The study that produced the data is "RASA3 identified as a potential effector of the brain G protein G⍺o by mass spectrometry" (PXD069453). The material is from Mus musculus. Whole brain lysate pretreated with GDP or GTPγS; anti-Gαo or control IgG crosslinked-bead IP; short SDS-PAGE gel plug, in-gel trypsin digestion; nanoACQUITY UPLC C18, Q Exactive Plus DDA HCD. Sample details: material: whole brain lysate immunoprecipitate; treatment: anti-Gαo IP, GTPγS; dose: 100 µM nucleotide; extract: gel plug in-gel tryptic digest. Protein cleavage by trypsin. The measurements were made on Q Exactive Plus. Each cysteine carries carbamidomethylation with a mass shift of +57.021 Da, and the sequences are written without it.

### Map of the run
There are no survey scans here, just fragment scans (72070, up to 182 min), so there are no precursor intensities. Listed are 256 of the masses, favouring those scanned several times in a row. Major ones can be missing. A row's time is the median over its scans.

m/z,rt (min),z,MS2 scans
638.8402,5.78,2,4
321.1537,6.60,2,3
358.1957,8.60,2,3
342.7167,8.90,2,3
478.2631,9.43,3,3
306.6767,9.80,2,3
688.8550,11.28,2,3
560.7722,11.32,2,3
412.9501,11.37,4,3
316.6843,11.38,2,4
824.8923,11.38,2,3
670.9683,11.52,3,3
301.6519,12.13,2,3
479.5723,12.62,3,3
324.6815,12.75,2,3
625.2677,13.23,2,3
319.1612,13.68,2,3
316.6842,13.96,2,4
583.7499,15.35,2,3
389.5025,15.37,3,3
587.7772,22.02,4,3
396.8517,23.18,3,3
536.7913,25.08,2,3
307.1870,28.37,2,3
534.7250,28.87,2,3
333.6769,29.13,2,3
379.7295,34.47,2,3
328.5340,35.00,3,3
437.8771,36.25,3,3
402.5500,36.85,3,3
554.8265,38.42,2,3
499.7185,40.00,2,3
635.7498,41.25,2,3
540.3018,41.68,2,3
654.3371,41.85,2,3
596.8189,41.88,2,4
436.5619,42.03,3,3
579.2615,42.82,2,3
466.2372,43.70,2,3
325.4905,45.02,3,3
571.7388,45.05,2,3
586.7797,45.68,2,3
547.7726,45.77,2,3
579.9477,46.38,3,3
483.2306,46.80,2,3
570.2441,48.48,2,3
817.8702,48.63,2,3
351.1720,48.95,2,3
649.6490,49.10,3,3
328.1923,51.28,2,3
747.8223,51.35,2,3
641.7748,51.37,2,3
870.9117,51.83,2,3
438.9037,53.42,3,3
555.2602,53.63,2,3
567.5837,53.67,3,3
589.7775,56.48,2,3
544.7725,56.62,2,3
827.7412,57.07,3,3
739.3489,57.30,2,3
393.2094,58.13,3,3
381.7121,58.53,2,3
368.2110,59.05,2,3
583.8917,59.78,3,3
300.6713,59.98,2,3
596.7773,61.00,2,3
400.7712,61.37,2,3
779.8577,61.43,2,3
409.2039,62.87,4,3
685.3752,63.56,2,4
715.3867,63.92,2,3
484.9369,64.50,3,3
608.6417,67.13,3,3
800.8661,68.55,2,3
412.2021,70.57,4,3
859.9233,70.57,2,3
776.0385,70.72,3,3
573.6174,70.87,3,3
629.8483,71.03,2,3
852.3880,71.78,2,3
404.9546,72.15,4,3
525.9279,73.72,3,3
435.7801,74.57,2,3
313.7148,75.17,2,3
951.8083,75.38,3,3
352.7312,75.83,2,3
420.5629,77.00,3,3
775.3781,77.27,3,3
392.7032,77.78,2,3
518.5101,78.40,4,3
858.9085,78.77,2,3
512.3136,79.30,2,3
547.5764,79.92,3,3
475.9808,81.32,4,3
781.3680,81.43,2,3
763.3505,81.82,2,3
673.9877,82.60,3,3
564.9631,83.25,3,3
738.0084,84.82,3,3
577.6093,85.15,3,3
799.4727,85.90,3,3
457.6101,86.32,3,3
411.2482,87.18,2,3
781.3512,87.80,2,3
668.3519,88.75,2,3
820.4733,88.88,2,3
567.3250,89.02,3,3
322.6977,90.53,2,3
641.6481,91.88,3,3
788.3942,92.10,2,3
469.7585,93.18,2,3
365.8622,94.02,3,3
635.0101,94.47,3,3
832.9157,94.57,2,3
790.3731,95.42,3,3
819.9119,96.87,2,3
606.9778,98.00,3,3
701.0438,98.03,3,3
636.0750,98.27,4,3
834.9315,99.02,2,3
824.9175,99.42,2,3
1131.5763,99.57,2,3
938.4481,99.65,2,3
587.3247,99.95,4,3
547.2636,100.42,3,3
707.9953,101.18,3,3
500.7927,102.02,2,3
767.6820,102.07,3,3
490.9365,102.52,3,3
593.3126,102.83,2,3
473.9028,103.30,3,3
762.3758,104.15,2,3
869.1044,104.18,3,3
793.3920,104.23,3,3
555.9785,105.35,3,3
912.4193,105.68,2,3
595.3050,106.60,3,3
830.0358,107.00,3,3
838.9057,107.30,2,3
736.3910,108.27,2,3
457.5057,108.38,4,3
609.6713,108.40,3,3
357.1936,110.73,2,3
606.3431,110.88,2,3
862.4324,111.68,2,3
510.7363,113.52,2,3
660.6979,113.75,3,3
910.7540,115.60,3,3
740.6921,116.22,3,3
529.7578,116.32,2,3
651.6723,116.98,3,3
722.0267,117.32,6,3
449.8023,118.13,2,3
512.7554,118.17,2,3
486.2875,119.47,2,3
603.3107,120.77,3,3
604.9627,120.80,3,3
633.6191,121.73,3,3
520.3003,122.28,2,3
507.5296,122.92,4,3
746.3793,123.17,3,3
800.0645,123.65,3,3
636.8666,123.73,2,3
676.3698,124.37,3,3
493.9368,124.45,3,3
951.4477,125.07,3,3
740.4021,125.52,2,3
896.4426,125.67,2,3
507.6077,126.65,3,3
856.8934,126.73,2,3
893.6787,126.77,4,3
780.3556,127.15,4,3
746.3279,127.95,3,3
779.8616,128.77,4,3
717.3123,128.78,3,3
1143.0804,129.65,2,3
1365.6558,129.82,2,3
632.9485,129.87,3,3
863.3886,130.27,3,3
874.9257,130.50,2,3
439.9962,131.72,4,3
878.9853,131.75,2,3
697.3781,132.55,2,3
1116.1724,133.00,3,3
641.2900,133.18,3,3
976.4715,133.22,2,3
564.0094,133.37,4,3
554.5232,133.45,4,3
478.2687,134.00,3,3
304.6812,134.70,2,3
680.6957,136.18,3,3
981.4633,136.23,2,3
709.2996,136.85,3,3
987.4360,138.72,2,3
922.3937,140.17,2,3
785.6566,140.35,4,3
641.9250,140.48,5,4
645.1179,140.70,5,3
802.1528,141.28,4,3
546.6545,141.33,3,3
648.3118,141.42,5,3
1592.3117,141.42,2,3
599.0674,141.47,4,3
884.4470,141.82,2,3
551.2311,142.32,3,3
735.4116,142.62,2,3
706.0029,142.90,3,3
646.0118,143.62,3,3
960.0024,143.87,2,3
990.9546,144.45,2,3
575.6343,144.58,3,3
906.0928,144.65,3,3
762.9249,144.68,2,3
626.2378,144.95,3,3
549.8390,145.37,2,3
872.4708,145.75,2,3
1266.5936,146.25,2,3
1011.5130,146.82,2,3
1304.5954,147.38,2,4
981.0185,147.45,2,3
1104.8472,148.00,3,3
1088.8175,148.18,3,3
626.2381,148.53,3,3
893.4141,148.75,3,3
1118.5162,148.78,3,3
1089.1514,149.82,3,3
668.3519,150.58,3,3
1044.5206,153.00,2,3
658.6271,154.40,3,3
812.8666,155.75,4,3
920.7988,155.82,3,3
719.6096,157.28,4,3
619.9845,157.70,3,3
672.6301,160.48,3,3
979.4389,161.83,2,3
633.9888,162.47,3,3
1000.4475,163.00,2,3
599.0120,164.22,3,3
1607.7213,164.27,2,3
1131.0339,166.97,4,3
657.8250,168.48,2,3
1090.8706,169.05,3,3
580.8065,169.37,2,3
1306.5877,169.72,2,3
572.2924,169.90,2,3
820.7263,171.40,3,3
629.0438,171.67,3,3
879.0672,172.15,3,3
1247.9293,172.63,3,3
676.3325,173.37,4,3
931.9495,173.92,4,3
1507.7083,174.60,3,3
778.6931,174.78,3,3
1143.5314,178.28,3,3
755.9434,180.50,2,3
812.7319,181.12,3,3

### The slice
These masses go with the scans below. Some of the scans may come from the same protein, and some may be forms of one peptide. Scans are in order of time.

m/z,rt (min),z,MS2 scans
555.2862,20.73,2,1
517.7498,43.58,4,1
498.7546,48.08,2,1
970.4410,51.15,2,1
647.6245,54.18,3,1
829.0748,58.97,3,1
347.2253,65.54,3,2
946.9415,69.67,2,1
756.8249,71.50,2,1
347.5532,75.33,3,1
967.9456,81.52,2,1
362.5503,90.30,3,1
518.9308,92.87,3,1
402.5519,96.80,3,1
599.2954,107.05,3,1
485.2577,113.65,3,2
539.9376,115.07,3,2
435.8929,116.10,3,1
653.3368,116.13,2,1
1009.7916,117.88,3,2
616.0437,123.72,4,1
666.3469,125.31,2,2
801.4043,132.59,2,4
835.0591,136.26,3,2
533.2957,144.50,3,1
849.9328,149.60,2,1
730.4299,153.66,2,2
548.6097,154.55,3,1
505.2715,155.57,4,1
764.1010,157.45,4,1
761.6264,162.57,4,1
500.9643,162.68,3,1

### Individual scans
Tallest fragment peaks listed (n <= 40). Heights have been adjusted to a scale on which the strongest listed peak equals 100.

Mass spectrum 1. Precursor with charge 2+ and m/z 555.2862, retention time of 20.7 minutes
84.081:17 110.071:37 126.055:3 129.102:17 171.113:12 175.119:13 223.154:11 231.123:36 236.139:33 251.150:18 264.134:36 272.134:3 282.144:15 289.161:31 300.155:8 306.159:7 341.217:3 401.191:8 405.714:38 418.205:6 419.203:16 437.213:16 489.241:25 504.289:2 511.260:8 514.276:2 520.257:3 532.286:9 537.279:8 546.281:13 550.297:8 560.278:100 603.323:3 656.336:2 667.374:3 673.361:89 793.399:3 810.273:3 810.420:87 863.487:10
Marked peaks:
y1: 175.12
y2: 289.16
y3: 418.21
y4: 489.24
y5: 560.28
y6: 673.36
y7: 810.42
y7^2+: 405.71
b2: 300.16
b3: 437.21
b4: 550.30
y2-NH3: 272.13
y6-NH3: 656.34
y7-NH3: 793.40
b2-H2O: 282.14
b3-H2O: 419.20
b4-H2O: 532.29
b5-H2O: 603.32
precursor-H2O^2+: 546.28
internal HL-CO: 223.15
internal HL: 251.15
K-NH3 immonium: 84.08
H immonium: 110.07
Best match: [+42.0106]-EKHLAAENR
Confidence: 0.80
Next best: EK[+42.0106]HLAAENR, 0.05
The site of the modification is ambiguous.
From: Myosin-9 (Myh9, Q8VDD5)

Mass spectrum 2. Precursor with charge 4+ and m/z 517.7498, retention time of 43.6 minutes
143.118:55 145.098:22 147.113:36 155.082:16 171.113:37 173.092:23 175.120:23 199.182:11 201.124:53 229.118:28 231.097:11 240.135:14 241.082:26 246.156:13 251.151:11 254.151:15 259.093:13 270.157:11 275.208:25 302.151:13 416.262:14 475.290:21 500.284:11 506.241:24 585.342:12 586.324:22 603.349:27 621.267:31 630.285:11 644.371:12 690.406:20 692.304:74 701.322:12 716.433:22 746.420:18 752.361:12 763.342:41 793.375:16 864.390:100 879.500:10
Marked peaks:
y1: 147.11
y2: 275.21
y4: 475.29
y5: 603.35
y6: 716.43
y7: 879.50
b2: 229.12
y5-H2O: 585.34
y5-NH3: 586.32
a2: 201.12
Best match: VEEEEERCQYLQAEKK
Confidence: 0.90
Next best: none
From: Myosin-9 (Myh9, Q8VDD5)

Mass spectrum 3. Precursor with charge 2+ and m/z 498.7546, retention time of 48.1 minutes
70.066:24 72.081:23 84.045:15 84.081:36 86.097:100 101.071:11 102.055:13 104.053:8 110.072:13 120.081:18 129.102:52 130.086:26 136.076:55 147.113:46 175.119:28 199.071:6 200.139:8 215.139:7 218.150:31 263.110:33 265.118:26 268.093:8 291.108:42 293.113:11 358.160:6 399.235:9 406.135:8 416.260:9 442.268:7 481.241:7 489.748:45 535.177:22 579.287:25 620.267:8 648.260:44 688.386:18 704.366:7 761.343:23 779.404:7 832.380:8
Marked peaks:
y1: 147.11
y2: 218.15
y6: 688.39
y1-H2O: 129.10
y1-NH3: 130.09
y2-H2O: 200.14
b2-H2O: 291.11
b3-H2O: 406.14
b4-H2O: 535.18
b4-H2O^2+: 268.09
b5-H2O: 648.26
b6-H2O: 761.34
b7-H2O: 832.38
precursor-H2O^2+: 489.75
internal DEL: 358.16
E-H2O immonium: 84.05
K-NH3 immonium: 84.08
L/I immonium: 86.10
E immonium: 102.06
H immonium: 110.07
Best match: [+42.0106]-HEDELLAK
Confidence: 0.40
Next best: none
From: Myosin-9 (Myh9, Q8VDD5), if the peptide is right

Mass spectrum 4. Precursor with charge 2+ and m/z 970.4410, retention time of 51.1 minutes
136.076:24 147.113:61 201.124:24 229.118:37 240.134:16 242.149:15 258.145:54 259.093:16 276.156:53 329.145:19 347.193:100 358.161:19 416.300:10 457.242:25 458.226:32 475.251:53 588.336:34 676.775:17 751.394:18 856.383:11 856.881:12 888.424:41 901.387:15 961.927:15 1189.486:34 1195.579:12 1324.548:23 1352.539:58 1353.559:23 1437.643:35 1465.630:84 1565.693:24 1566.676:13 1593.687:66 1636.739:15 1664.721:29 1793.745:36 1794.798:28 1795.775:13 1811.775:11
Relative to scan 2, the neutral mass is about 128.10 Da lighter. Recurring here: that scan's b2 and y1. Shifted by that mass: scan 2's y4 to 347.19 (y3 here), y5 to 475.25 (y4 here), y6 to 588.34 (y5 here), y7 to 751.39 (y6 here).
Marked peaks:
y1: 147.11
y2: 276.16
y3: 347.19
y4: 475.25
y5: 588.34
y6: 751.39
y9: 1195.58
y13^2+: 856.38
b2: 229.12
b3: 358.16
b7: 901.39
b9: 1189.49
b10: 1352.54
b10^2+: 676.78
b11: 1465.63
b12: 1593.69
b13: 1664.72
y2-H2O: 258.15
y4-H2O: 457.24
y4-NH3: 458.23
y12-NH3: 1565.69
a2: 201.12
a10: 1324.55
precursor-NH3^2+: 961.93
internal LQ: 242.15
internal EE: 259.09
internal QAE: 329.15
Y immonium: 136.08
y13^2+ 13C: 856.88
Best match: VEEEEERCQYLQAEK
Confidence: 0.99
Next best: none
From: Myosin-9 (Myh9, Q8VDD5)

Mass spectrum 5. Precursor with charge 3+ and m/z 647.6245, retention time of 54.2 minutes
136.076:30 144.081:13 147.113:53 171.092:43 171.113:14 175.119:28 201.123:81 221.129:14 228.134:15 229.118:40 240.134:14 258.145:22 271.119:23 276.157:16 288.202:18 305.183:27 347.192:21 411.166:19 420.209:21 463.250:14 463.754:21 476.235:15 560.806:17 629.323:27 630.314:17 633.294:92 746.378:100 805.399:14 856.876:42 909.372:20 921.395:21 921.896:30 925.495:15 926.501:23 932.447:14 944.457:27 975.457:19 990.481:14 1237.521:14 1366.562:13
Against scan 4, this peptide measures about 0.98 Da heavier. Recurring here: scan 4's b2, y1, y2 and y3. Shifted by that mass, divided by the ion's charge: that scan's y4 to 476.24, y13^2+ to 856.88.
Marked peaks:
y1: 147.11
y2: 276.16
y3: 347.19
y4: 476.24
y13^2+: 856.88
y14^2+: 921.40
b2: 229.12
y2-H2O: 258.15
a2: 201.12
Y immonium: 136.08
y14^2+ 13C: 921.90
Best match: VEEEEERCQYLQ[+0.9840]AEK
Confidence: 0.85
Next best: none
From: Myosin-9 (Myh9, Q8VDD5)

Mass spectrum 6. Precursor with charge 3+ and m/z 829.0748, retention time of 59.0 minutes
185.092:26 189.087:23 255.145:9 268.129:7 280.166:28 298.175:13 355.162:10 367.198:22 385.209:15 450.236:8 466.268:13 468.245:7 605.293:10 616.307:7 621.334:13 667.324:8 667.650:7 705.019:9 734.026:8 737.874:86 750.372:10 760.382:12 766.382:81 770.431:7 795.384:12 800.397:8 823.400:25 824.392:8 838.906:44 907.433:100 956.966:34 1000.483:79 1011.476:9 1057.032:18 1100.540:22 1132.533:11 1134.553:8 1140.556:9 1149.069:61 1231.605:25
Marked peaks:
y10: 1134.55
y11: 1231.61
y11^2+: 616.31
y13^2+: 737.87
y14^2+: 795.38
y15^2+: 838.91
y16^2+: 907.43
y17^2+: 956.97
y18^2+: 1000.48
y19^2+: 1057.03
y20^2+: 1100.54
y20^3+: 734.03
y21^2+: 1149.07
y21^3+: 766.38
b2: 189.09
b10: 1011.48
y2-NH3: 255.15
y21-NH3^2+: 1140.56
b3-H2O: 268.13
b4-H2O: 355.16
b5-H2O: 468.25
b13-H2O^2+: 667.32
precursor-NH3^3+: 823.40
internal PS: 185.09
internal PSL-H2O: 280.17
internal PSL: 298.18
internal PSLS: 385.21
internal PSLSVH: 621.33
Best match: STPSLSVHSDSRPPSSTYQQAPR
Confidence: 0.99
Next best: none
From: Actin-binding LIM protein 2 (Ablim2, Q8BL65)

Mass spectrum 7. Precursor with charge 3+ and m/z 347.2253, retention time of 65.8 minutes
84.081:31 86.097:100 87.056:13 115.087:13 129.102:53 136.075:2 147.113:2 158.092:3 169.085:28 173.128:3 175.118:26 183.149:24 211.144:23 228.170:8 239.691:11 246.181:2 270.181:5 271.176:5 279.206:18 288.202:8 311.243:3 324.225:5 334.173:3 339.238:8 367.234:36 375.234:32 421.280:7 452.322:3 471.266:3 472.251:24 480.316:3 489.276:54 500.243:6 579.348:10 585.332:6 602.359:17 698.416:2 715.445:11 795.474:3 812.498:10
Marked peaks:
y1: 175.12
y2: 288.20
y3: 375.23
y4: 489.28
y5: 602.36
y6: 715.45
y7: 812.50
b2: 228.17
y1-NH3: 158.09
y2-NH3: 271.18
y4-H2O: 471.27
y4-NH3: 472.25
y5-NH3: 585.33
y6-NH3: 698.42
y7-NH3: 795.47
b2-NH3: 211.14
b4-NH3: 421.28
internal PLL: 324.23
internal KPL: 339.24
internal KPLL: 452.32
K-NH3 immonium: 84.08
L/I immonium: 86.10
N immonium: 87.06
Best match: VKPLLNSIR
Confidence: 0.98
Next best: none
From: Myosin-9 (Myh9, Q8VDD5)

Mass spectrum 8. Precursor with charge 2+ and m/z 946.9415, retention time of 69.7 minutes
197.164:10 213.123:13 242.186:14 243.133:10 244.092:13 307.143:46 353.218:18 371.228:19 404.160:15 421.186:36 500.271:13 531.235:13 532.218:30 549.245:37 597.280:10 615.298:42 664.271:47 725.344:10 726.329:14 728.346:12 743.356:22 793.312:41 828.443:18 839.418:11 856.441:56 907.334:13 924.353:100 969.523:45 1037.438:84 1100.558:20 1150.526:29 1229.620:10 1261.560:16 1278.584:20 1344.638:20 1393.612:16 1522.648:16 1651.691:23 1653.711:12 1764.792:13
Marked peaks:
y2: 307.14
y3: 421.19
y4: 549.25
y5: 664.27
y6: 793.31
y7: 924.35
y8: 1037.44
y9: 1150.53
y10: 1278.58
y11: 1393.61
y12: 1522.65
y13: 1651.69
y14: 1764.79
b2: 242.19
b3: 371.23
b4: 500.27
b5: 615.30
b6: 743.36
b7: 856.44
b8: 969.52
b9: 1100.56
b11: 1344.64
y3-NH3: 404.16
y4-H2O: 531.24
y4-NH3: 532.22
y7-NH3: 907.33
y10-NH3: 1261.56
b3-H2O: 353.22
b6-H2O: 725.34
b6-NH3: 726.33
b7-NH3: 839.42
a7: 828.44
internal LE: 243.13
internal DQ: 244.09
Best match: KLEEDQIIMEDQNCK
Confidence: 0.99
Next best: none
From: Myosin-9 (Myh9, Q8VDD5)

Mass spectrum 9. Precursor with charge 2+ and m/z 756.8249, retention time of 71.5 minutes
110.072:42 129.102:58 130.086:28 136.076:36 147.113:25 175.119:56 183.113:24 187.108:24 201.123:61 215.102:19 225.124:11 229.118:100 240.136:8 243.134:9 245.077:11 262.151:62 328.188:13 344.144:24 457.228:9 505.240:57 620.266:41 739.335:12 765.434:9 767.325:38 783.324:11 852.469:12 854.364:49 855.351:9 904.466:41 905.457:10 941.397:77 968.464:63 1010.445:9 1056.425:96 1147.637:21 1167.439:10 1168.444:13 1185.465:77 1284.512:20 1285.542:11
Marked peaks:
y1: 175.12
y2: 262.15
y4: 505.24
y5: 620.27
y6: 767.33
y7: 854.36
y8: 941.40
y9: 1056.43
y10: 1185.47
b2: 229.12
b3: 328.19
b4: 457.23
y10-NH3: 1168.44
a2: 201.12
internal DV-CO: 187.11
internal DV: 215.10
internal ED: 245.08
internal DVE: 344.14
Best match: LDVEDSSFDQDSR
Confidence: 0.99
Next best: none
From: Actin-binding LIM protein 2 (Ablim2, Q8BL65)

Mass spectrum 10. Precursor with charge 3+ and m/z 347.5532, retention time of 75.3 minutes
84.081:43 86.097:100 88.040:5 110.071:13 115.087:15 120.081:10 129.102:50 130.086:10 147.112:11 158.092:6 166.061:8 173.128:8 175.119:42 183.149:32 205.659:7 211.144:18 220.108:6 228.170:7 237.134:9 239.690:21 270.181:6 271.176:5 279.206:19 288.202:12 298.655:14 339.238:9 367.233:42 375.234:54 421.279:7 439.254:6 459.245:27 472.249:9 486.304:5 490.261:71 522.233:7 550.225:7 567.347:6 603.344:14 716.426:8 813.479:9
Compared with scan 7, this peptide measures about 0.98 Da heavier. The peaks in common include scan 7's b2, y1, y2 and y3. Shifted by that mass: scan 7's y4 to 490.26, y5 to 603.34, y6 to 716.43, y7 to 813.48.
Marked peaks:
y1: 175.12
y2: 288.20
y3: 375.23
y4: 490.26
y5: 603.34
y6: 716.43
y7: 813.48
b2: 228.17
y1-NH3: 158.09
y2-NH3: 271.18
y4-H2O: 472.25
b2-NH3: 211.14
b4-NH3: 421.28
internal KPL: 339.24
internal PLLN[+0.9840]: 439.25
K-NH3 immonium: 84.08
L/I immonium: 86.10
Best match: VKPLLN[+0.9840]SIR
Confidence: 0.98
Next best: none
From: Myosin-9 (Myh9, Q8VDD5)

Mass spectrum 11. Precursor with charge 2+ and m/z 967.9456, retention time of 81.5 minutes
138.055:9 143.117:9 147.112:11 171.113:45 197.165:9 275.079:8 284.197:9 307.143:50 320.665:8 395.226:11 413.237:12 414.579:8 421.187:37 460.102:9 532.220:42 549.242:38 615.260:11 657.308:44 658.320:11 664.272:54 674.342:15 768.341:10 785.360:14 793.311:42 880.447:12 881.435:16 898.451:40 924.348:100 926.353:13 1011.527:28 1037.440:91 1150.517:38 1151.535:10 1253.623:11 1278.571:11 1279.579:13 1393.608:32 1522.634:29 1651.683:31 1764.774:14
Compared with scan 8, the neutral mass is about 42.01 Da heavier. The peaks in common include scan 8's y7, y8, y9, y10, y11, y12, y13 and y14. Moved by the same mass: that scan's b2 to 284.20, b3 to 413.24, b5 to 657.31, b6 to 785.36, b7 to 898.45.
Marked peaks:
y1: 147.11
y2: 307.14
y3: 421.19
y4: 549.24
y5: 664.27
y6: 793.31
y7: 924.35
y8: 1037.44
y9: 1150.52
y10: 1278.57
y11: 1393.61
y12: 1522.63
y13: 1651.68
y14: 1764.77
b1: 171.11
b2: 284.20
b3: 413.24
b5: 657.31
b6: 785.36
b7: 898.45
b8: 1011.53
y4-NH3: 532.22
b3-H2O: 395.23
b6-NH3: 768.34
b7-H2O: 880.45
b7-NH3: 881.44
b10-H2O: 1253.62
a1: 143.12
internal NC: 275.08
y10 13C: 1279.58
Best match: [+42.0106]-KLEEDQIIMEDQNCK
Confidence: 0.90
Next best: none
From: Myosin-9 (Myh9, Q8VDD5)

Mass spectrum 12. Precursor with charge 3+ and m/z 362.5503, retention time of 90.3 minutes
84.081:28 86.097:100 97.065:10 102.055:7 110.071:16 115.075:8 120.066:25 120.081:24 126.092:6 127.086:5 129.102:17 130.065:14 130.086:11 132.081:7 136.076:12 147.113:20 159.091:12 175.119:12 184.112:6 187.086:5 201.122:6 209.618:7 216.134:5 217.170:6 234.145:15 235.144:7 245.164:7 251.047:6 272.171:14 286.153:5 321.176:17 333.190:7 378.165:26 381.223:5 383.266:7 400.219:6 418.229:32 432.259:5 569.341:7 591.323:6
Marked peaks:
y1: 147.11
y2: 234.15
y3: 321.18
y4: 418.23
y4^2+: 209.62
b3: 383.27
b4: 569.34
y1-H2O: 129.10
y1-NH3: 130.09
y2-H2O: 216.13
y4-H2O: 400.22
internal VW: 286.15
K-NH3 immonium: 84.08
L/I immonium: 86.10
W immonium: 159.09
Best match: [+42.0106]-KLVWVPSSK
Confidence: 0.65
Next best: K[+42.0106]LVWVPSSK, 0.10
The site of the modification is ambiguous.
From: Myosin-9 (Myh9, Q8VDD5), if the peptide is right

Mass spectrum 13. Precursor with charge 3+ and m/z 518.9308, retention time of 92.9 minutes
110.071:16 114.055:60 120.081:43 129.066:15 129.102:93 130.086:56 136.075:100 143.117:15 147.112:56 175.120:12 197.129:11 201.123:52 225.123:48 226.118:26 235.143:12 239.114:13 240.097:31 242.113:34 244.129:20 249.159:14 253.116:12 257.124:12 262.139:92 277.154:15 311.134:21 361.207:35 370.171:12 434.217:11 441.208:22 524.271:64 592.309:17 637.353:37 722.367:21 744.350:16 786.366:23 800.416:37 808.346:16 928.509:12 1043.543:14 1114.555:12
Marked peaks:
y1: 147.11
y2: 262.14
y3: 361.21
y4: 524.27
y5: 637.35
y6: 800.42
y7: 928.51
y8: 1043.54
b1: 114.06
b2: 242.11
b3: 370.17
b4: 441.21
y1-H2O: 129.10
y1-NH3: 130.09
y2-H2O: 244.13
internal YL-CO: 249.16
internal QQ: 257.12
internal YL: 277.15
Y immonium: 136.08
Best match: [+42.0106]-AQQAADKYLYVDK
Confidence: 0.99
Next best: none
From: Myosin-9 (Myh9, Q8VDD5)

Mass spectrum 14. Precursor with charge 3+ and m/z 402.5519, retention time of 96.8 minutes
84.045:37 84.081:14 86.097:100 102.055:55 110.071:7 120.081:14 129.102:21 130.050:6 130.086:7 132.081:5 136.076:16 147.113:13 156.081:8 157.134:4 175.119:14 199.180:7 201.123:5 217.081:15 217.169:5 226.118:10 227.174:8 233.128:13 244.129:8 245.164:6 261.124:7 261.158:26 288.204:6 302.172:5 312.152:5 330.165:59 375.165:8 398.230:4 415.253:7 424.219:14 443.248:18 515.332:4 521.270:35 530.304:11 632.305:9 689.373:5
Marked peaks:
y1: 147.11
y2: 261.16
y3: 424.22
y4: 521.27
b2: 217.08
b3: 330.17
b4: 443.25
y1-H2O: 129.10
y1-NH3: 130.09
y2-NH3: 244.13
y5-H2O: 632.31
b3-H2O: 312.15
a3: 302.17
a4: 415.25
internal LL-CO: 199.18
internal LL: 227.17
internal PY-CO: 233.13
internal PY: 261.12
internal PYN: 375.17
E-H2O immonium: 84.05
K-NH3 immonium: 84.08
L/I immonium: 86.10
E immonium: 102.06
Y immonium: 136.08
Best match: TDLLLEPYNK
Confidence: 0.99
Next best: none
From: Myosin-9 (Myh9, Q8VDD5)

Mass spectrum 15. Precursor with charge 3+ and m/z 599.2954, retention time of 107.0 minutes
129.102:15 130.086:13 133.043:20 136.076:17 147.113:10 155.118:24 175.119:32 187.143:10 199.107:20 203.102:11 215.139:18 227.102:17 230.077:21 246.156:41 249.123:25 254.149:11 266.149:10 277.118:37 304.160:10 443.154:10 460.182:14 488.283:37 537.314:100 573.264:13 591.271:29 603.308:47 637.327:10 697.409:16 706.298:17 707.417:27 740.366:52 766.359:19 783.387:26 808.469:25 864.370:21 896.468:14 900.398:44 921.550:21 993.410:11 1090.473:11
Marked peaks:
y1: 175.12
y2: 246.16
y4: 488.28
y5: 603.31
y6: 740.37
y7: 900.40
b1: 155.12
b6: 783.39
b7: 896.47
b2-NH3: 266.15
b4-H2O^2+: 254.15
b6-NH3: 766.36
C(cam) immonium: 133.04
Best match: [+26.0157]-KQELEEICHDLEAR
Confidence: 0.85
Next best: none
From: Myosin-9 (Myh9, Q8VDD5)

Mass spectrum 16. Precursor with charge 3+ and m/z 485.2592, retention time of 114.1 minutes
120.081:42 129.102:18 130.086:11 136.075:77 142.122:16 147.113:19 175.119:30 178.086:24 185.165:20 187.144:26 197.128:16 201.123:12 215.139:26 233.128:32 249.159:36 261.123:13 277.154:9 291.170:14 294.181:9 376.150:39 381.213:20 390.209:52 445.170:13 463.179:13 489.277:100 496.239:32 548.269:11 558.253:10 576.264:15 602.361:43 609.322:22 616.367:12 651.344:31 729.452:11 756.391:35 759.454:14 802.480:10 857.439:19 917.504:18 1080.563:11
Marked peaks:
y1: 175.12
y3: 390.21
y4: 489.28
y5: 602.36
y7: 802.48
y8: 917.50
y9: 1080.56
b2: 277.15
a2: 249.16
internal PYD: 376.15
internal PYDS: 463.18
internal PYDSL: 576.26
Y immonium: 136.08
Best match: IYPYDSLIVTNR
Confidence: 0.99
Next best: none
From: Actin-binding LIM protein 2 (Ablim2, Q8BL65)

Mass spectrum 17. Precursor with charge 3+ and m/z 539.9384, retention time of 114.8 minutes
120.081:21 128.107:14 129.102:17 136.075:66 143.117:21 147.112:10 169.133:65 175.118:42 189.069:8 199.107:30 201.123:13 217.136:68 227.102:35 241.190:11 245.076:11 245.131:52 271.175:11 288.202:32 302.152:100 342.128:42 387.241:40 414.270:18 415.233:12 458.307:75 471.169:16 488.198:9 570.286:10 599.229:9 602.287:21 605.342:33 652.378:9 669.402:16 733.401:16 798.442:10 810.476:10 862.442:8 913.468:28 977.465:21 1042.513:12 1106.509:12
Marked peaks:
y1: 175.12
y2: 288.20
y4: 458.31
y5: 605.34
y6: 733.40
y7: 862.44
y8: 977.47
y9: 1106.51
y10^2+: 602.29
b2: 245.13
b3: 302.15
b4: 415.23
y2-NH3: 271.18
y6-CH4SO: 669.40
y7-CH4SO: 798.44
y8-CH4SO: 913.47
y9-CH4SO: 1042.51
y10-CH4SO^2+: 570.29
a2: 217.14
a4: 387.24
internal MG: 189.07
internal PE-CO: 199.11
internal PE: 227.10
internal ED: 245.08
internal PED: 342.13
internal PEDE: 471.17
internal PEDEQ: 599.23
Best match: IMGIPEDEQM[+15.9949]GLLR
Confidence: 0.99
Next best: none
From: Myosin-9 (Myh9, Q8VDD5)

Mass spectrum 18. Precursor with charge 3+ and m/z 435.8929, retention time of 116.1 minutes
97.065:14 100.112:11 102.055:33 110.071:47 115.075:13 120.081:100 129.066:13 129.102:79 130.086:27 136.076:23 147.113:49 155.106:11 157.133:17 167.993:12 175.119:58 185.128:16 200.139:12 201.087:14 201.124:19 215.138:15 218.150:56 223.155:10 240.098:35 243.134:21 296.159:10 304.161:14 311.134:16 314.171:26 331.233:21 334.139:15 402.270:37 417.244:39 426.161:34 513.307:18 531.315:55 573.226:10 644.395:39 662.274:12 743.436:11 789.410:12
Marked peaks:
y1: 147.11
y2: 218.15
y3: 331.23
y4: 402.27
y5: 531.32
y6: 644.40
b6: 662.27
y1-H2O: 129.10
y1-NH3: 130.09
y2-H2O: 200.14
y2-NH3: 201.12
y5-H2O: 513.31
b2-H2O: 240.10
b3-H2O: 311.13
b4-H2O: 426.16
b5-H2O: 573.23
a1: 102.06
internal AI-CO: 157.13
internal AI: 185.13
internal EA: 201.09
internal IE-CO: 215.14
internal IE: 243.13
internal AIE-H2O: 296.16
internal AIE: 314.17
internal ADF: 334.14
F immonium: 120.08
Best match: EQADFAIEALAK
Confidence: 0.50
Next best: EQADFALEALAK, 0.50
Leucine and isoleucine cannot be told apart here.
From: Myosin-9 (Myh9, Q8VDD5) (or a close relative)

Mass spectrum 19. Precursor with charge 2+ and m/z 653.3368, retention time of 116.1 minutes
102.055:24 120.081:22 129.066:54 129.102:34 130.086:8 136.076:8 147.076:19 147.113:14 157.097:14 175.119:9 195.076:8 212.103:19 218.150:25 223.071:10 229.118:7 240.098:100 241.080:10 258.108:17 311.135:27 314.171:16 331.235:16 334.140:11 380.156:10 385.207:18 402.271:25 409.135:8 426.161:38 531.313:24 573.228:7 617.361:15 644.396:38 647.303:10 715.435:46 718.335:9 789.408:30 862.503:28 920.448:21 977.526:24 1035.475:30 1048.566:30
Marked peaks:
y1: 147.11
y2: 218.15
y3: 331.24
y4: 402.27
y5: 531.31
y6: 644.40
y7: 715.44
y8: 862.50
y9: 977.53
y10: 1048.57
b2: 258.11
y1-H2O: 129.10
y1-NH3: 130.09
b2-H2O: 240.10
b2-NH3: 241.08
b3-H2O: 311.14
b4-H2O: 426.16
b5-H2O: 573.23
a1: 102.06
internal AIE: 314.17
internal ADF: 334.14
internal AIEA: 385.21
F immonium: 120.08
Best match: EQADFAIEALAK
Confidence: 0.50
Next best: EQADFALEALAK, 0.50
Leucine and isoleucine cannot be told apart here.
From: Myosin-9 (Myh9, Q8VDD5) (or a close relative)

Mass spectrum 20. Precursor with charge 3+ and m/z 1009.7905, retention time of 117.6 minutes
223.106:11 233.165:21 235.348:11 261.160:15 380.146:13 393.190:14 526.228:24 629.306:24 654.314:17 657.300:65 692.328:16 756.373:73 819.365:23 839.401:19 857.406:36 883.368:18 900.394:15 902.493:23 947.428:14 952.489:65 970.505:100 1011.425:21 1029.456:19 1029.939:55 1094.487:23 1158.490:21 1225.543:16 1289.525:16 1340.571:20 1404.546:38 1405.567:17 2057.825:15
Marked peaks:
y3: 393.19
y7: 883.37
y8: 1011.43
y9: 1158.49
y10: 1289.53
y11: 1404.55
y17^2+: 1029.46
y23^2+: 1340.57
b2: 261.16
b6: 657.30
b7: 756.37
b8: 857.41
b9: 970.51
y7-CH4SO: 819.37
y8-CH4SO: 947.43
y10-CH4SO: 1225.54
b8-H2O: 839.40
b9-H2O: 952.49
a2: 233.17
a6: 629.31
internal PGQQD: 526.23
Best match: FLSN[+0.9840]GHVTIPGQQDKDMFQETMEAM[+15.9949]R
Confidence: 0.70
Next best: FLSN[+0.9840]GHVTIPGQQDKDMFQETM[+15.9949]EAMR, 0.15
The site of the modification is ambiguous.
From: Myosin-9 (Myh9, Q8VDD5)

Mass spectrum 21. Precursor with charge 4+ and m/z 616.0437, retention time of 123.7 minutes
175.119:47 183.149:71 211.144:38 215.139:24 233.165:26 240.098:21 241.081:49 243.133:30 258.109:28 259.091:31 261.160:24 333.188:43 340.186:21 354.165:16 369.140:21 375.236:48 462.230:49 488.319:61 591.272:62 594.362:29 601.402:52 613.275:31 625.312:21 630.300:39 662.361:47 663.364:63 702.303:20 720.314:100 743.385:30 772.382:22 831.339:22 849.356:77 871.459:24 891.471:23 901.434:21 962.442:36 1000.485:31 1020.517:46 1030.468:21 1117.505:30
Marked peaks:
y1: 175.12
y3: 333.19
y4: 462.23
y5: 591.27
y6: 720.31
y7: 849.36
y8: 962.44
b5: 630.30
b6: 743.39
b8: 1000.49
y6-H2O: 702.30
y7-H2O: 831.34
b5-NH3: 613.28
internal EL-CO: 215.14
internal QE-H2O: 240.10
internal EE-H2O: 241.08
internal EL: 243.13
internal QE: 258.11
internal EE: 259.09
Best match: KMQQNIQELEEQLEEEESAR
Confidence: 0.99
Next best: none
From: Myosin-9 (Myh9, Q8VDD5)

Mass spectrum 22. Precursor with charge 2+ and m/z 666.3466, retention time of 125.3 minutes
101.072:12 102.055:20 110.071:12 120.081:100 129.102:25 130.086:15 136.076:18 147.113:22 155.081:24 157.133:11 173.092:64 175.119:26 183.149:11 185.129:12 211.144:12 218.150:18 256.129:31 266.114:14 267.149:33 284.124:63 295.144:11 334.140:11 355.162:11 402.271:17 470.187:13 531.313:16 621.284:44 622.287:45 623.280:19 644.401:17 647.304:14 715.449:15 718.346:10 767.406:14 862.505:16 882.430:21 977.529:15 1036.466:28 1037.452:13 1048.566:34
Marked peaks:
y1: 147.11
y2: 218.15
y4: 402.27
y5: 531.31
y6: 644.40
y8: 862.51
y9: 977.53
y10: 1048.57
b2: 284.12
b3: 355.16
b4: 470.19
y1-H2O: 129.10
y1-NH3: 130.09
b2-H2O: 266.11
a2: 256.13
internal AI-CO: 157.13
internal AI: 185.13
internal ADF: 334.14
Q immonium: 101.07
E immonium: 102.06
F immonium: 120.08
Best match: [+26.0157]-EQADFAIEALAK
Confidence: 0.45
Next best: [+26.0157]-EQADFALEALAK, 0.45
Leucine and isoleucine cannot be told apart here.
From: Myosin-9 (Myh9, Q8VDD5) (or a close relative)

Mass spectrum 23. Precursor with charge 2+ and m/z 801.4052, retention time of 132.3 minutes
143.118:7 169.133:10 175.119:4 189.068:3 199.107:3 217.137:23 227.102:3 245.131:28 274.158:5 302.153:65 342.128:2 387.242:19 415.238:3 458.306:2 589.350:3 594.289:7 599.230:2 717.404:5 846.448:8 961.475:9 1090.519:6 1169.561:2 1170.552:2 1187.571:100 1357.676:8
Against scan 17, this peptide measures about 16.00 Da lighter. Recurring here: scan 17's b2, b3, b4, y1 and y4. Moved by the same mass: scan 17's y5 to 589.35, y6 to 717.40, y7 to 846.45, y8 to 961.48, y9 to 1090.52.
Marked peaks:
y1: 175.12
y4: 458.31
y5: 589.35
y6: 717.40
y7: 846.45
y8: 961.48
y9: 1090.52
y10: 1187.57
y10^2+: 594.29
y12: 1357.68
b2: 245.13
b3: 302.15
b4: 415.24
y10-H2O: 1169.56
y10-NH3: 1170.55
a2: 217.14
a3: 274.16
a4: 387.24
internal MG: 189.07
internal PE-CO: 199.11
internal PE: 227.10
internal PED: 342.13
internal PEDEQ: 599.23
Best match: IMGIPEDEQMGLLR
Confidence: 0.99
Next best: none
From: Myosin-9 (Myh9, Q8VDD5)

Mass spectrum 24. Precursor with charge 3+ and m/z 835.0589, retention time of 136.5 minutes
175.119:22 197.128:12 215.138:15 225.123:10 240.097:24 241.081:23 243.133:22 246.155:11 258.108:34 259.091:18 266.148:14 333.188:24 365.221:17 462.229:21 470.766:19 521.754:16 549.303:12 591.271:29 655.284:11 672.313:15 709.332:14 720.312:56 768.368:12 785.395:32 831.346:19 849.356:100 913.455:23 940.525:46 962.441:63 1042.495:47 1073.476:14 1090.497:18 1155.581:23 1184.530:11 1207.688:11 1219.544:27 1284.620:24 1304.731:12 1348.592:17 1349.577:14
Relative to scan 21, the neutral mass is about 42.01 Da heavier. Recurring here: scan 21's y1, y3, y4, y5, y6, y7 and y8. Moved by the same mass: that scan's b5 to 672.31, b6 to 785.40, b8 to 1042.50.
Marked peaks:
y1: 175.12
y2: 246.16
y3: 333.19
y4: 462.23
y5: 591.27
y6: 720.31
y7: 849.36
y8: 962.44
y9: 1090.50
y10: 1219.54
y11: 1348.59
b5: 672.31
b6: 785.40
b7: 913.46
b8: 1042.50
b8^2+: 521.75
b9: 1155.58
b10: 1284.62
y7-H2O: 831.35
y9-NH3: 1073.48
b5-NH3: 655.28
b6-NH3: 768.37
internal EL-CO: 215.14
internal EL-H2O: 225.12
internal QE-H2O: 240.10
internal EE-H2O: 241.08
internal EL: 243.13
internal QE: 258.11
internal EE: 259.09
Best match: [+26.0157]-KM[+15.9949]QQNIQELEEQLEEEESAR
Confidence: 0.85
Next best: none
From: Myosin-9 (Myh9, Q8VDD5)

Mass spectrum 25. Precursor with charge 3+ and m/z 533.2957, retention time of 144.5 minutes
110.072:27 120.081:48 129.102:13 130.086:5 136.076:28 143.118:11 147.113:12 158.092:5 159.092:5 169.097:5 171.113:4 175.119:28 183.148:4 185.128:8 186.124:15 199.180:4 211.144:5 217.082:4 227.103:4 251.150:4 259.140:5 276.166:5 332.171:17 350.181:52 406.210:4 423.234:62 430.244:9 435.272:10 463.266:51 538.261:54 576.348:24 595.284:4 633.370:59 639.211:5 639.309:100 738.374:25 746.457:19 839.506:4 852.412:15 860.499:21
Marked peaks:
y1: 175.12
y2: 276.17
y3: 423.23
y4: 538.26
y5: 639.31
y6: 738.37
y7: 852.41
b3: 350.18
b4: 463.27
b5: 576.35
b6: 633.37
b7: 746.46
b8: 860.50
y1-NH3: 158.09
y2-NH3: 259.14
y3-NH3: 406.21
b3-H2O: 332.17
a2: 185.13
a4: 435.27
internal LG-CO: 143.12
internal LG: 171.11
internal TD: 217.08
internal HL: 251.15
H immonium: 110.07
F immonium: 120.08
Best match: [+26.0157]-VSHLLGINVTDFTR
Confidence: 0.85
Next best: none
From: Myosin-9 (Myh9, Q8VDD5)

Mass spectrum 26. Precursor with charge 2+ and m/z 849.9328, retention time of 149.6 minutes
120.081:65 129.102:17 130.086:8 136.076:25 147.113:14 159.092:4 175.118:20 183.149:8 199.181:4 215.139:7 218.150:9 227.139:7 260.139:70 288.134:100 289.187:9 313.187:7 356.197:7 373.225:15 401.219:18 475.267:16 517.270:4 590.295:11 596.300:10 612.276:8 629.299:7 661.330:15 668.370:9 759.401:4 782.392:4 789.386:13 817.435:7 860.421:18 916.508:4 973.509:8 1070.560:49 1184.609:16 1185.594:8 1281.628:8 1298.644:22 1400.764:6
Marked peaks:
y1: 147.11
y2: 218.15
y3: 289.19
y4: 475.27
y5: 590.30
y6: 661.33
y7: 789.39
y8: 860.42
y9: 973.51
y10: 1070.56
y11: 1184.61
y12: 1298.64
b2: 288.13
b3: 401.22
b5: 629.30
y1-H2O: 129.10
y1-NH3: 130.09
y12-NH3: 1281.63
b5-NH3: 612.28
a2: 260.14
a3: 373.23
internal LAQ: 313.19
internal PLAQAD: 596.30
F immonium: 120.08
W immonium: 159.09
Best match: [+26.0157]-NFINNPLAQADWAAK
Confidence: 0.85
Next best: none
From: Myosin-9 (Myh9, Q8VDD5)

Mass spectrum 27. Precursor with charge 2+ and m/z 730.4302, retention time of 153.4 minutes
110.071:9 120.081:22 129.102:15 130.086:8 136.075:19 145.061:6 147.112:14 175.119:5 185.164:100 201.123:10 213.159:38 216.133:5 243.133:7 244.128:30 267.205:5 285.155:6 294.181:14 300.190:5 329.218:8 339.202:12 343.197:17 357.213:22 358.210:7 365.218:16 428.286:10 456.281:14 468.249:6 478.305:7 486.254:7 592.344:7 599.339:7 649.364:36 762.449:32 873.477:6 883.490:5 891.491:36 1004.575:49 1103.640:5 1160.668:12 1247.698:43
Marked peaks:
y1: 147.11
y2: 294.18
y3: 365.22
y4: 478.31
y5: 592.34
y6: 649.36
y7: 762.45
y8: 891.49
y9: 1004.58
y10: 1103.64
y11: 1160.67
y12: 1247.70
b2: 213.16
b3: 300.19
b4: 357.21
b5: 456.28
y1-H2O: 129.10
y1-NH3: 130.09
b4-H2O: 339.20
a2: 185.16
a4: 329.22
a5: 428.29
internal SG: 145.06
internal IS: 201.12
internal LQ[+0.9840]: 243.13
internal SGV: 244.13
internal LGN: 285.16
F immonium: 120.08
Best match: VISGVLQ[+0.9840]LGNIAFK
Confidence: 0.99
Next best: none
From: Myosin-9 (Myh9, Q8VDD5)

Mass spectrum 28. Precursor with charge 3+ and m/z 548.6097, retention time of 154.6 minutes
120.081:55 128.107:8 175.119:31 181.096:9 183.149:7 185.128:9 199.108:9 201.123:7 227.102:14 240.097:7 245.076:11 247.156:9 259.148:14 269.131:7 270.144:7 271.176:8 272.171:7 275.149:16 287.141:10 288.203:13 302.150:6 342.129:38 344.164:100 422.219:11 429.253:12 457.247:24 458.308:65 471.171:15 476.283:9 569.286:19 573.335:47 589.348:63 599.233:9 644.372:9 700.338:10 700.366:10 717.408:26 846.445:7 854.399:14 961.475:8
Relative to scan 23, the neutral mass is about 42.01 Da heavier. Shared peaks include that scan's y1, y4, y5, y6, y7 and y8. Shifted by that mass: scan 23's b2 to 287.14, b3 to 344.16, b4 to 457.25.
Marked peaks:
y1: 175.12
y2: 288.20
y4: 458.31
y5: 589.35
y6: 717.41
y7: 846.45
y8: 961.48
b2: 287.14
b3: 344.16
b4: 457.25
y2-NH3: 271.18
b2-H2O: 269.13
a1: 128.11
a2: 259.15
a4: 429.25
internal PE-CO: 199.11
internal PE: 227.10
internal ED: 245.08
internal MGI: 302.15
internal PED: 342.13
internal PEDE: 471.17
internal PEDEQ: 599.23
Best match: [+42.0106]-IMGIPEDEQMGLLR
Confidence: 0.90
Next best: none
From: Myosin-9 (Myh9, Q8VDD5)

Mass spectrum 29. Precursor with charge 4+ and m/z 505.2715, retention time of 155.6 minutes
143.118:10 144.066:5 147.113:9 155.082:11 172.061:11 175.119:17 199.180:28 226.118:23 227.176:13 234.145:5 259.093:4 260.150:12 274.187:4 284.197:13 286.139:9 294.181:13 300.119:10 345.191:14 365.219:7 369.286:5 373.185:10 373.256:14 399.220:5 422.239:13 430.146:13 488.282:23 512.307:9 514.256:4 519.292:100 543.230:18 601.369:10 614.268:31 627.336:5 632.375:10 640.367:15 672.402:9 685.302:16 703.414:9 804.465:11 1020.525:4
Marked peaks:
y1: 147.11
y2: 294.18
y3: 365.22
y4: 422.24
y5: 519.29
y5^2+: 260.15
y6: 632.38
y7: 703.41
y8: 804.47
y10: 1020.53
b2: 227.18
b3: 284.20
b5: 512.31
b6: 640.37
a2: 199.18
internal PG: 155.08
internal PGA: 226.12
internal GLD: 286.14
internal PGAF: 373.19
Best match: IIGLDQVAGMSETALPGAFK
Confidence: 0.99
Next best: none
From: Myosin-9 (Myh9, Q8VDD5)

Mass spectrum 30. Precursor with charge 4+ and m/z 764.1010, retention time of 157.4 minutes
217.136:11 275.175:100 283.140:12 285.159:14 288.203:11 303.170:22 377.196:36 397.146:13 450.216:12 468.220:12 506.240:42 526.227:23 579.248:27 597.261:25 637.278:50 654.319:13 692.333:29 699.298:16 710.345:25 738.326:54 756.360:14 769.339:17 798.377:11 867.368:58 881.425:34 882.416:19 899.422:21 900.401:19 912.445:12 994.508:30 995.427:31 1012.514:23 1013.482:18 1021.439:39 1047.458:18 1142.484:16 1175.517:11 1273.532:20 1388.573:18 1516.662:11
Marked peaks:
y3: 377.20
y4: 506.24
y5: 637.28
y6: 738.33
y7: 867.37
y8: 995.43
y9: 1142.48
y10: 1273.53
y11: 1388.57
y12: 1516.66
y17^2+: 1021.44
b7: 798.38
b8: 899.42
b8^2+: 450.22
b9: 1012.51
b8-H2O: 881.43
b8-NH3: 882.42
b9-H2O: 994.51
internal PGQ: 283.14
internal PGQQD: 526.23
internal PGQQDK: 654.32
Best match: [+43.0058]-FLSNGHVTIPGQQDKDMFQETMEAMR
Confidence: 0.70
Next best: none
From: Myosin-9 (Myh9, Q8VDD5), if the peptide is right

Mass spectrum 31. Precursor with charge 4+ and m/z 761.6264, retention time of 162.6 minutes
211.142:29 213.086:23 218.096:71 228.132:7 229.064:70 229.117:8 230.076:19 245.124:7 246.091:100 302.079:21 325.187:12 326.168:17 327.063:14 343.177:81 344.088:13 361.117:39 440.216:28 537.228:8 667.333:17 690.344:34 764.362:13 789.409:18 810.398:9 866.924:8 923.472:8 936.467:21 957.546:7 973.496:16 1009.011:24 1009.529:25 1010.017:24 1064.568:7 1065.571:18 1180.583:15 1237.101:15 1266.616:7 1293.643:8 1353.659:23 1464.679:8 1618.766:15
Marked peaks:
y5: 690.34
y6: 789.41
y7: 936.47
y8: 1064.57
y10: 1266.62
y11: 1353.66
y13: 1618.77
y16^2+: 973.50
y17^2+: 1009.01
y18^2+: 1065.57
y21^2+: 1237.10
y22^2+: 1293.64
b2: 246.09
b3: 361.12
y12-NH3: 1464.68
b2-NH3: 229.06
b3-NH3: 344.09
a2: 218.10
internal PL: 211.14
internal DP: 213.09
internal LN: 228.13
internal ND: 230.08
internal DPL: 326.17
internal PLNDNI: 667.33
Best match: NMDPLNDNIATLLHQSSDKFVS[+27.9949]ELWK
Confidence: 0.80
Next best: none
From: Myosin-9 (Myh9, Q8VDD5), if the peptide is right

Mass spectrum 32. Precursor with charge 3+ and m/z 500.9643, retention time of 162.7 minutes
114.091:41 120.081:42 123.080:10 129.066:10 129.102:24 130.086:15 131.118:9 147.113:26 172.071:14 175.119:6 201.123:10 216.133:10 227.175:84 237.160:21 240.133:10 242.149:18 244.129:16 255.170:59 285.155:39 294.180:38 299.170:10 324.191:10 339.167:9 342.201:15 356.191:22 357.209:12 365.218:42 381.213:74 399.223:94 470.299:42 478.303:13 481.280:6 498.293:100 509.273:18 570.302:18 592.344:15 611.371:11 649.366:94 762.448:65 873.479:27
Relative to scan 27, the neutral mass is about 41.03 Da heavier. The peaks in common include that scan's y1, y2, y3, y4, y5, y6 and y7.
Marked peaks:
y1: 147.11
y2: 294.18
y3: 365.22
y4: 478.30
y5: 592.34
y6: 649.37
y7: 762.45
b2: 255.17
b3: 342.20
b4: 399.22
b5: 498.29
b6: 611.37
y1-H2O: 129.10
y1-NH3: 130.09
y8-NH3: 873.48
b2-H2O: 237.16
b3-H2O: 324.19
b4-H2O: 381.21
a1: 114.09
a2: 227.18
a5: 470.30
internal GN: 172.07
internal IS: 201.12
internal LQ: 242.15
internal SGV: 244.13
internal LGN: 285.16
internal QLG: 299.17
internal GNIA: 356.19
F immonium: 120.08
Best match: [+42.0106]-VISGVLQLGNIAFK
Confidence: 0.90
Next best: none
From: Myosin-9 (Myh9, Q8VDD5)

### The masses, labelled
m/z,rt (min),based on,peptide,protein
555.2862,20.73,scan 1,[+42.0106]-EKHLAAENR (site uncertain),Myh9
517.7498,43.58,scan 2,VEEEEERCQYLQAEKK,Myh9
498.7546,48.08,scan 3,[+42.0106]-HEDELLAK (only a guess),"Myh9, if the peptide is right"
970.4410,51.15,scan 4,VEEEEERCQYLQAEK,Myh9
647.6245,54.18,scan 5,VEEEEERCQYLQ[+0.9840]AEK,Myh9
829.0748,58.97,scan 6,STPSLSVHSDSRPPSSTYQQAPR,Ablim2
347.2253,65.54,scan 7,VKPLLNSIR,Myh9
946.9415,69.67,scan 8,KLEEDQIIMEDQNCK,Myh9
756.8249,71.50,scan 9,LDVEDSSFDQDSR,Ablim2
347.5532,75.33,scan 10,VKPLLN[+0.9840]SIR,Myh9
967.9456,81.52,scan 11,[+42.0106]-KLEEDQIIMEDQNCK,Myh9
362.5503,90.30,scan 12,[+42.0106]-KLVWVPSSK (uncertain),"Myh9, if the peptide is right"
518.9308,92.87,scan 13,[+42.0106]-AQQAADKYLYVDK,Myh9
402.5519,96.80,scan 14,TDLLLEPYNK,Myh9
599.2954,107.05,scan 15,[+26.0157]-KQELEEICHDLEAR,Myh9
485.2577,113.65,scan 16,IYPYDSLIVTNR,Ablim2
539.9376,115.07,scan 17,IMGIPEDEQM[+15.9949]GLLR,Myh9
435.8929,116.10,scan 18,EQADFAIEALAK (I or L uncertain),Myh9 (or a close relative)
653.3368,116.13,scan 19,EQADFAIEALAK (I or L uncertain),Myh9 (or a close relative)
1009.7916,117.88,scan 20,FLSN[+0.9840]GHVTIPGQQDKDMFQETMEAM[+15.9949]R (site uncertain),Myh9
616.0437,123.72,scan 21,KMQQNIQELEEQLEEEESAR,Myh9
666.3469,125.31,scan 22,[+26.0157]-EQADFAIEALAK (I or L uncertain),Myh9 (or a close relative)
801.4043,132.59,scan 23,IMGIPEDEQMGLLR,Myh9
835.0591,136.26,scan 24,[+26.0157]-KM[+15.9949]QQNIQELEEQLEEEESAR,Myh9
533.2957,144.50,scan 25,[+26.0157]-VSHLLGINVTDFTR,Myh9
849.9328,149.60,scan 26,[+26.0157]-NFINNPLAQADWAAK,Myh9
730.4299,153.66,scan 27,VISGVLQ[+0.9840]LGNIAFK,Myh9
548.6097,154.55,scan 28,[+42.0106]-IMGIPEDEQMGLLR,Myh9
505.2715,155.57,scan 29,IIGLDQVAGMSETALPGAFK,Myh9
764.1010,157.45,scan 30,[+43.0058]-FLSNGHVTIPGQQDKDMFQETMEAMR (uncertain),"Myh9, if the peptide is right"
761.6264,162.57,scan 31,NMDPLNDNIATLLHQSSDKFVS[+27.9949]ELWK (uncertain),"Myh9, if the peptide is right"
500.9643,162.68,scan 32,[+42.0106]-VISGVLQLGNIAFK,Myh9

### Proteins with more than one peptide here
- Scans 1, 2, 4, 5, 7, 8, 10, 11, 13, 14, 15, 17, 18, 19, 20, 21, 22, 23, 24, 25, 26, 27, 28, 29 and 32: 16 peptides of Myosin-9 (Myh9, Q8VDD5). These scans cover residues 2-29, 290-299, 302-355, 374-387, 408-419, 618-637, 834-842, 859-867, 910-959 and 975-989 of its 1960 residues. 1 of the peptides could also come from a close relative. Scans 3, 12, 30 and 31 may belong here too.
- Scans 6, 9 and 16: 3 peptides of Actin-binding LIM protein 2 (Ablim2, Q8BL65). These scans cover residues 397-419, 447-459 and 549-560 of its 612 residues.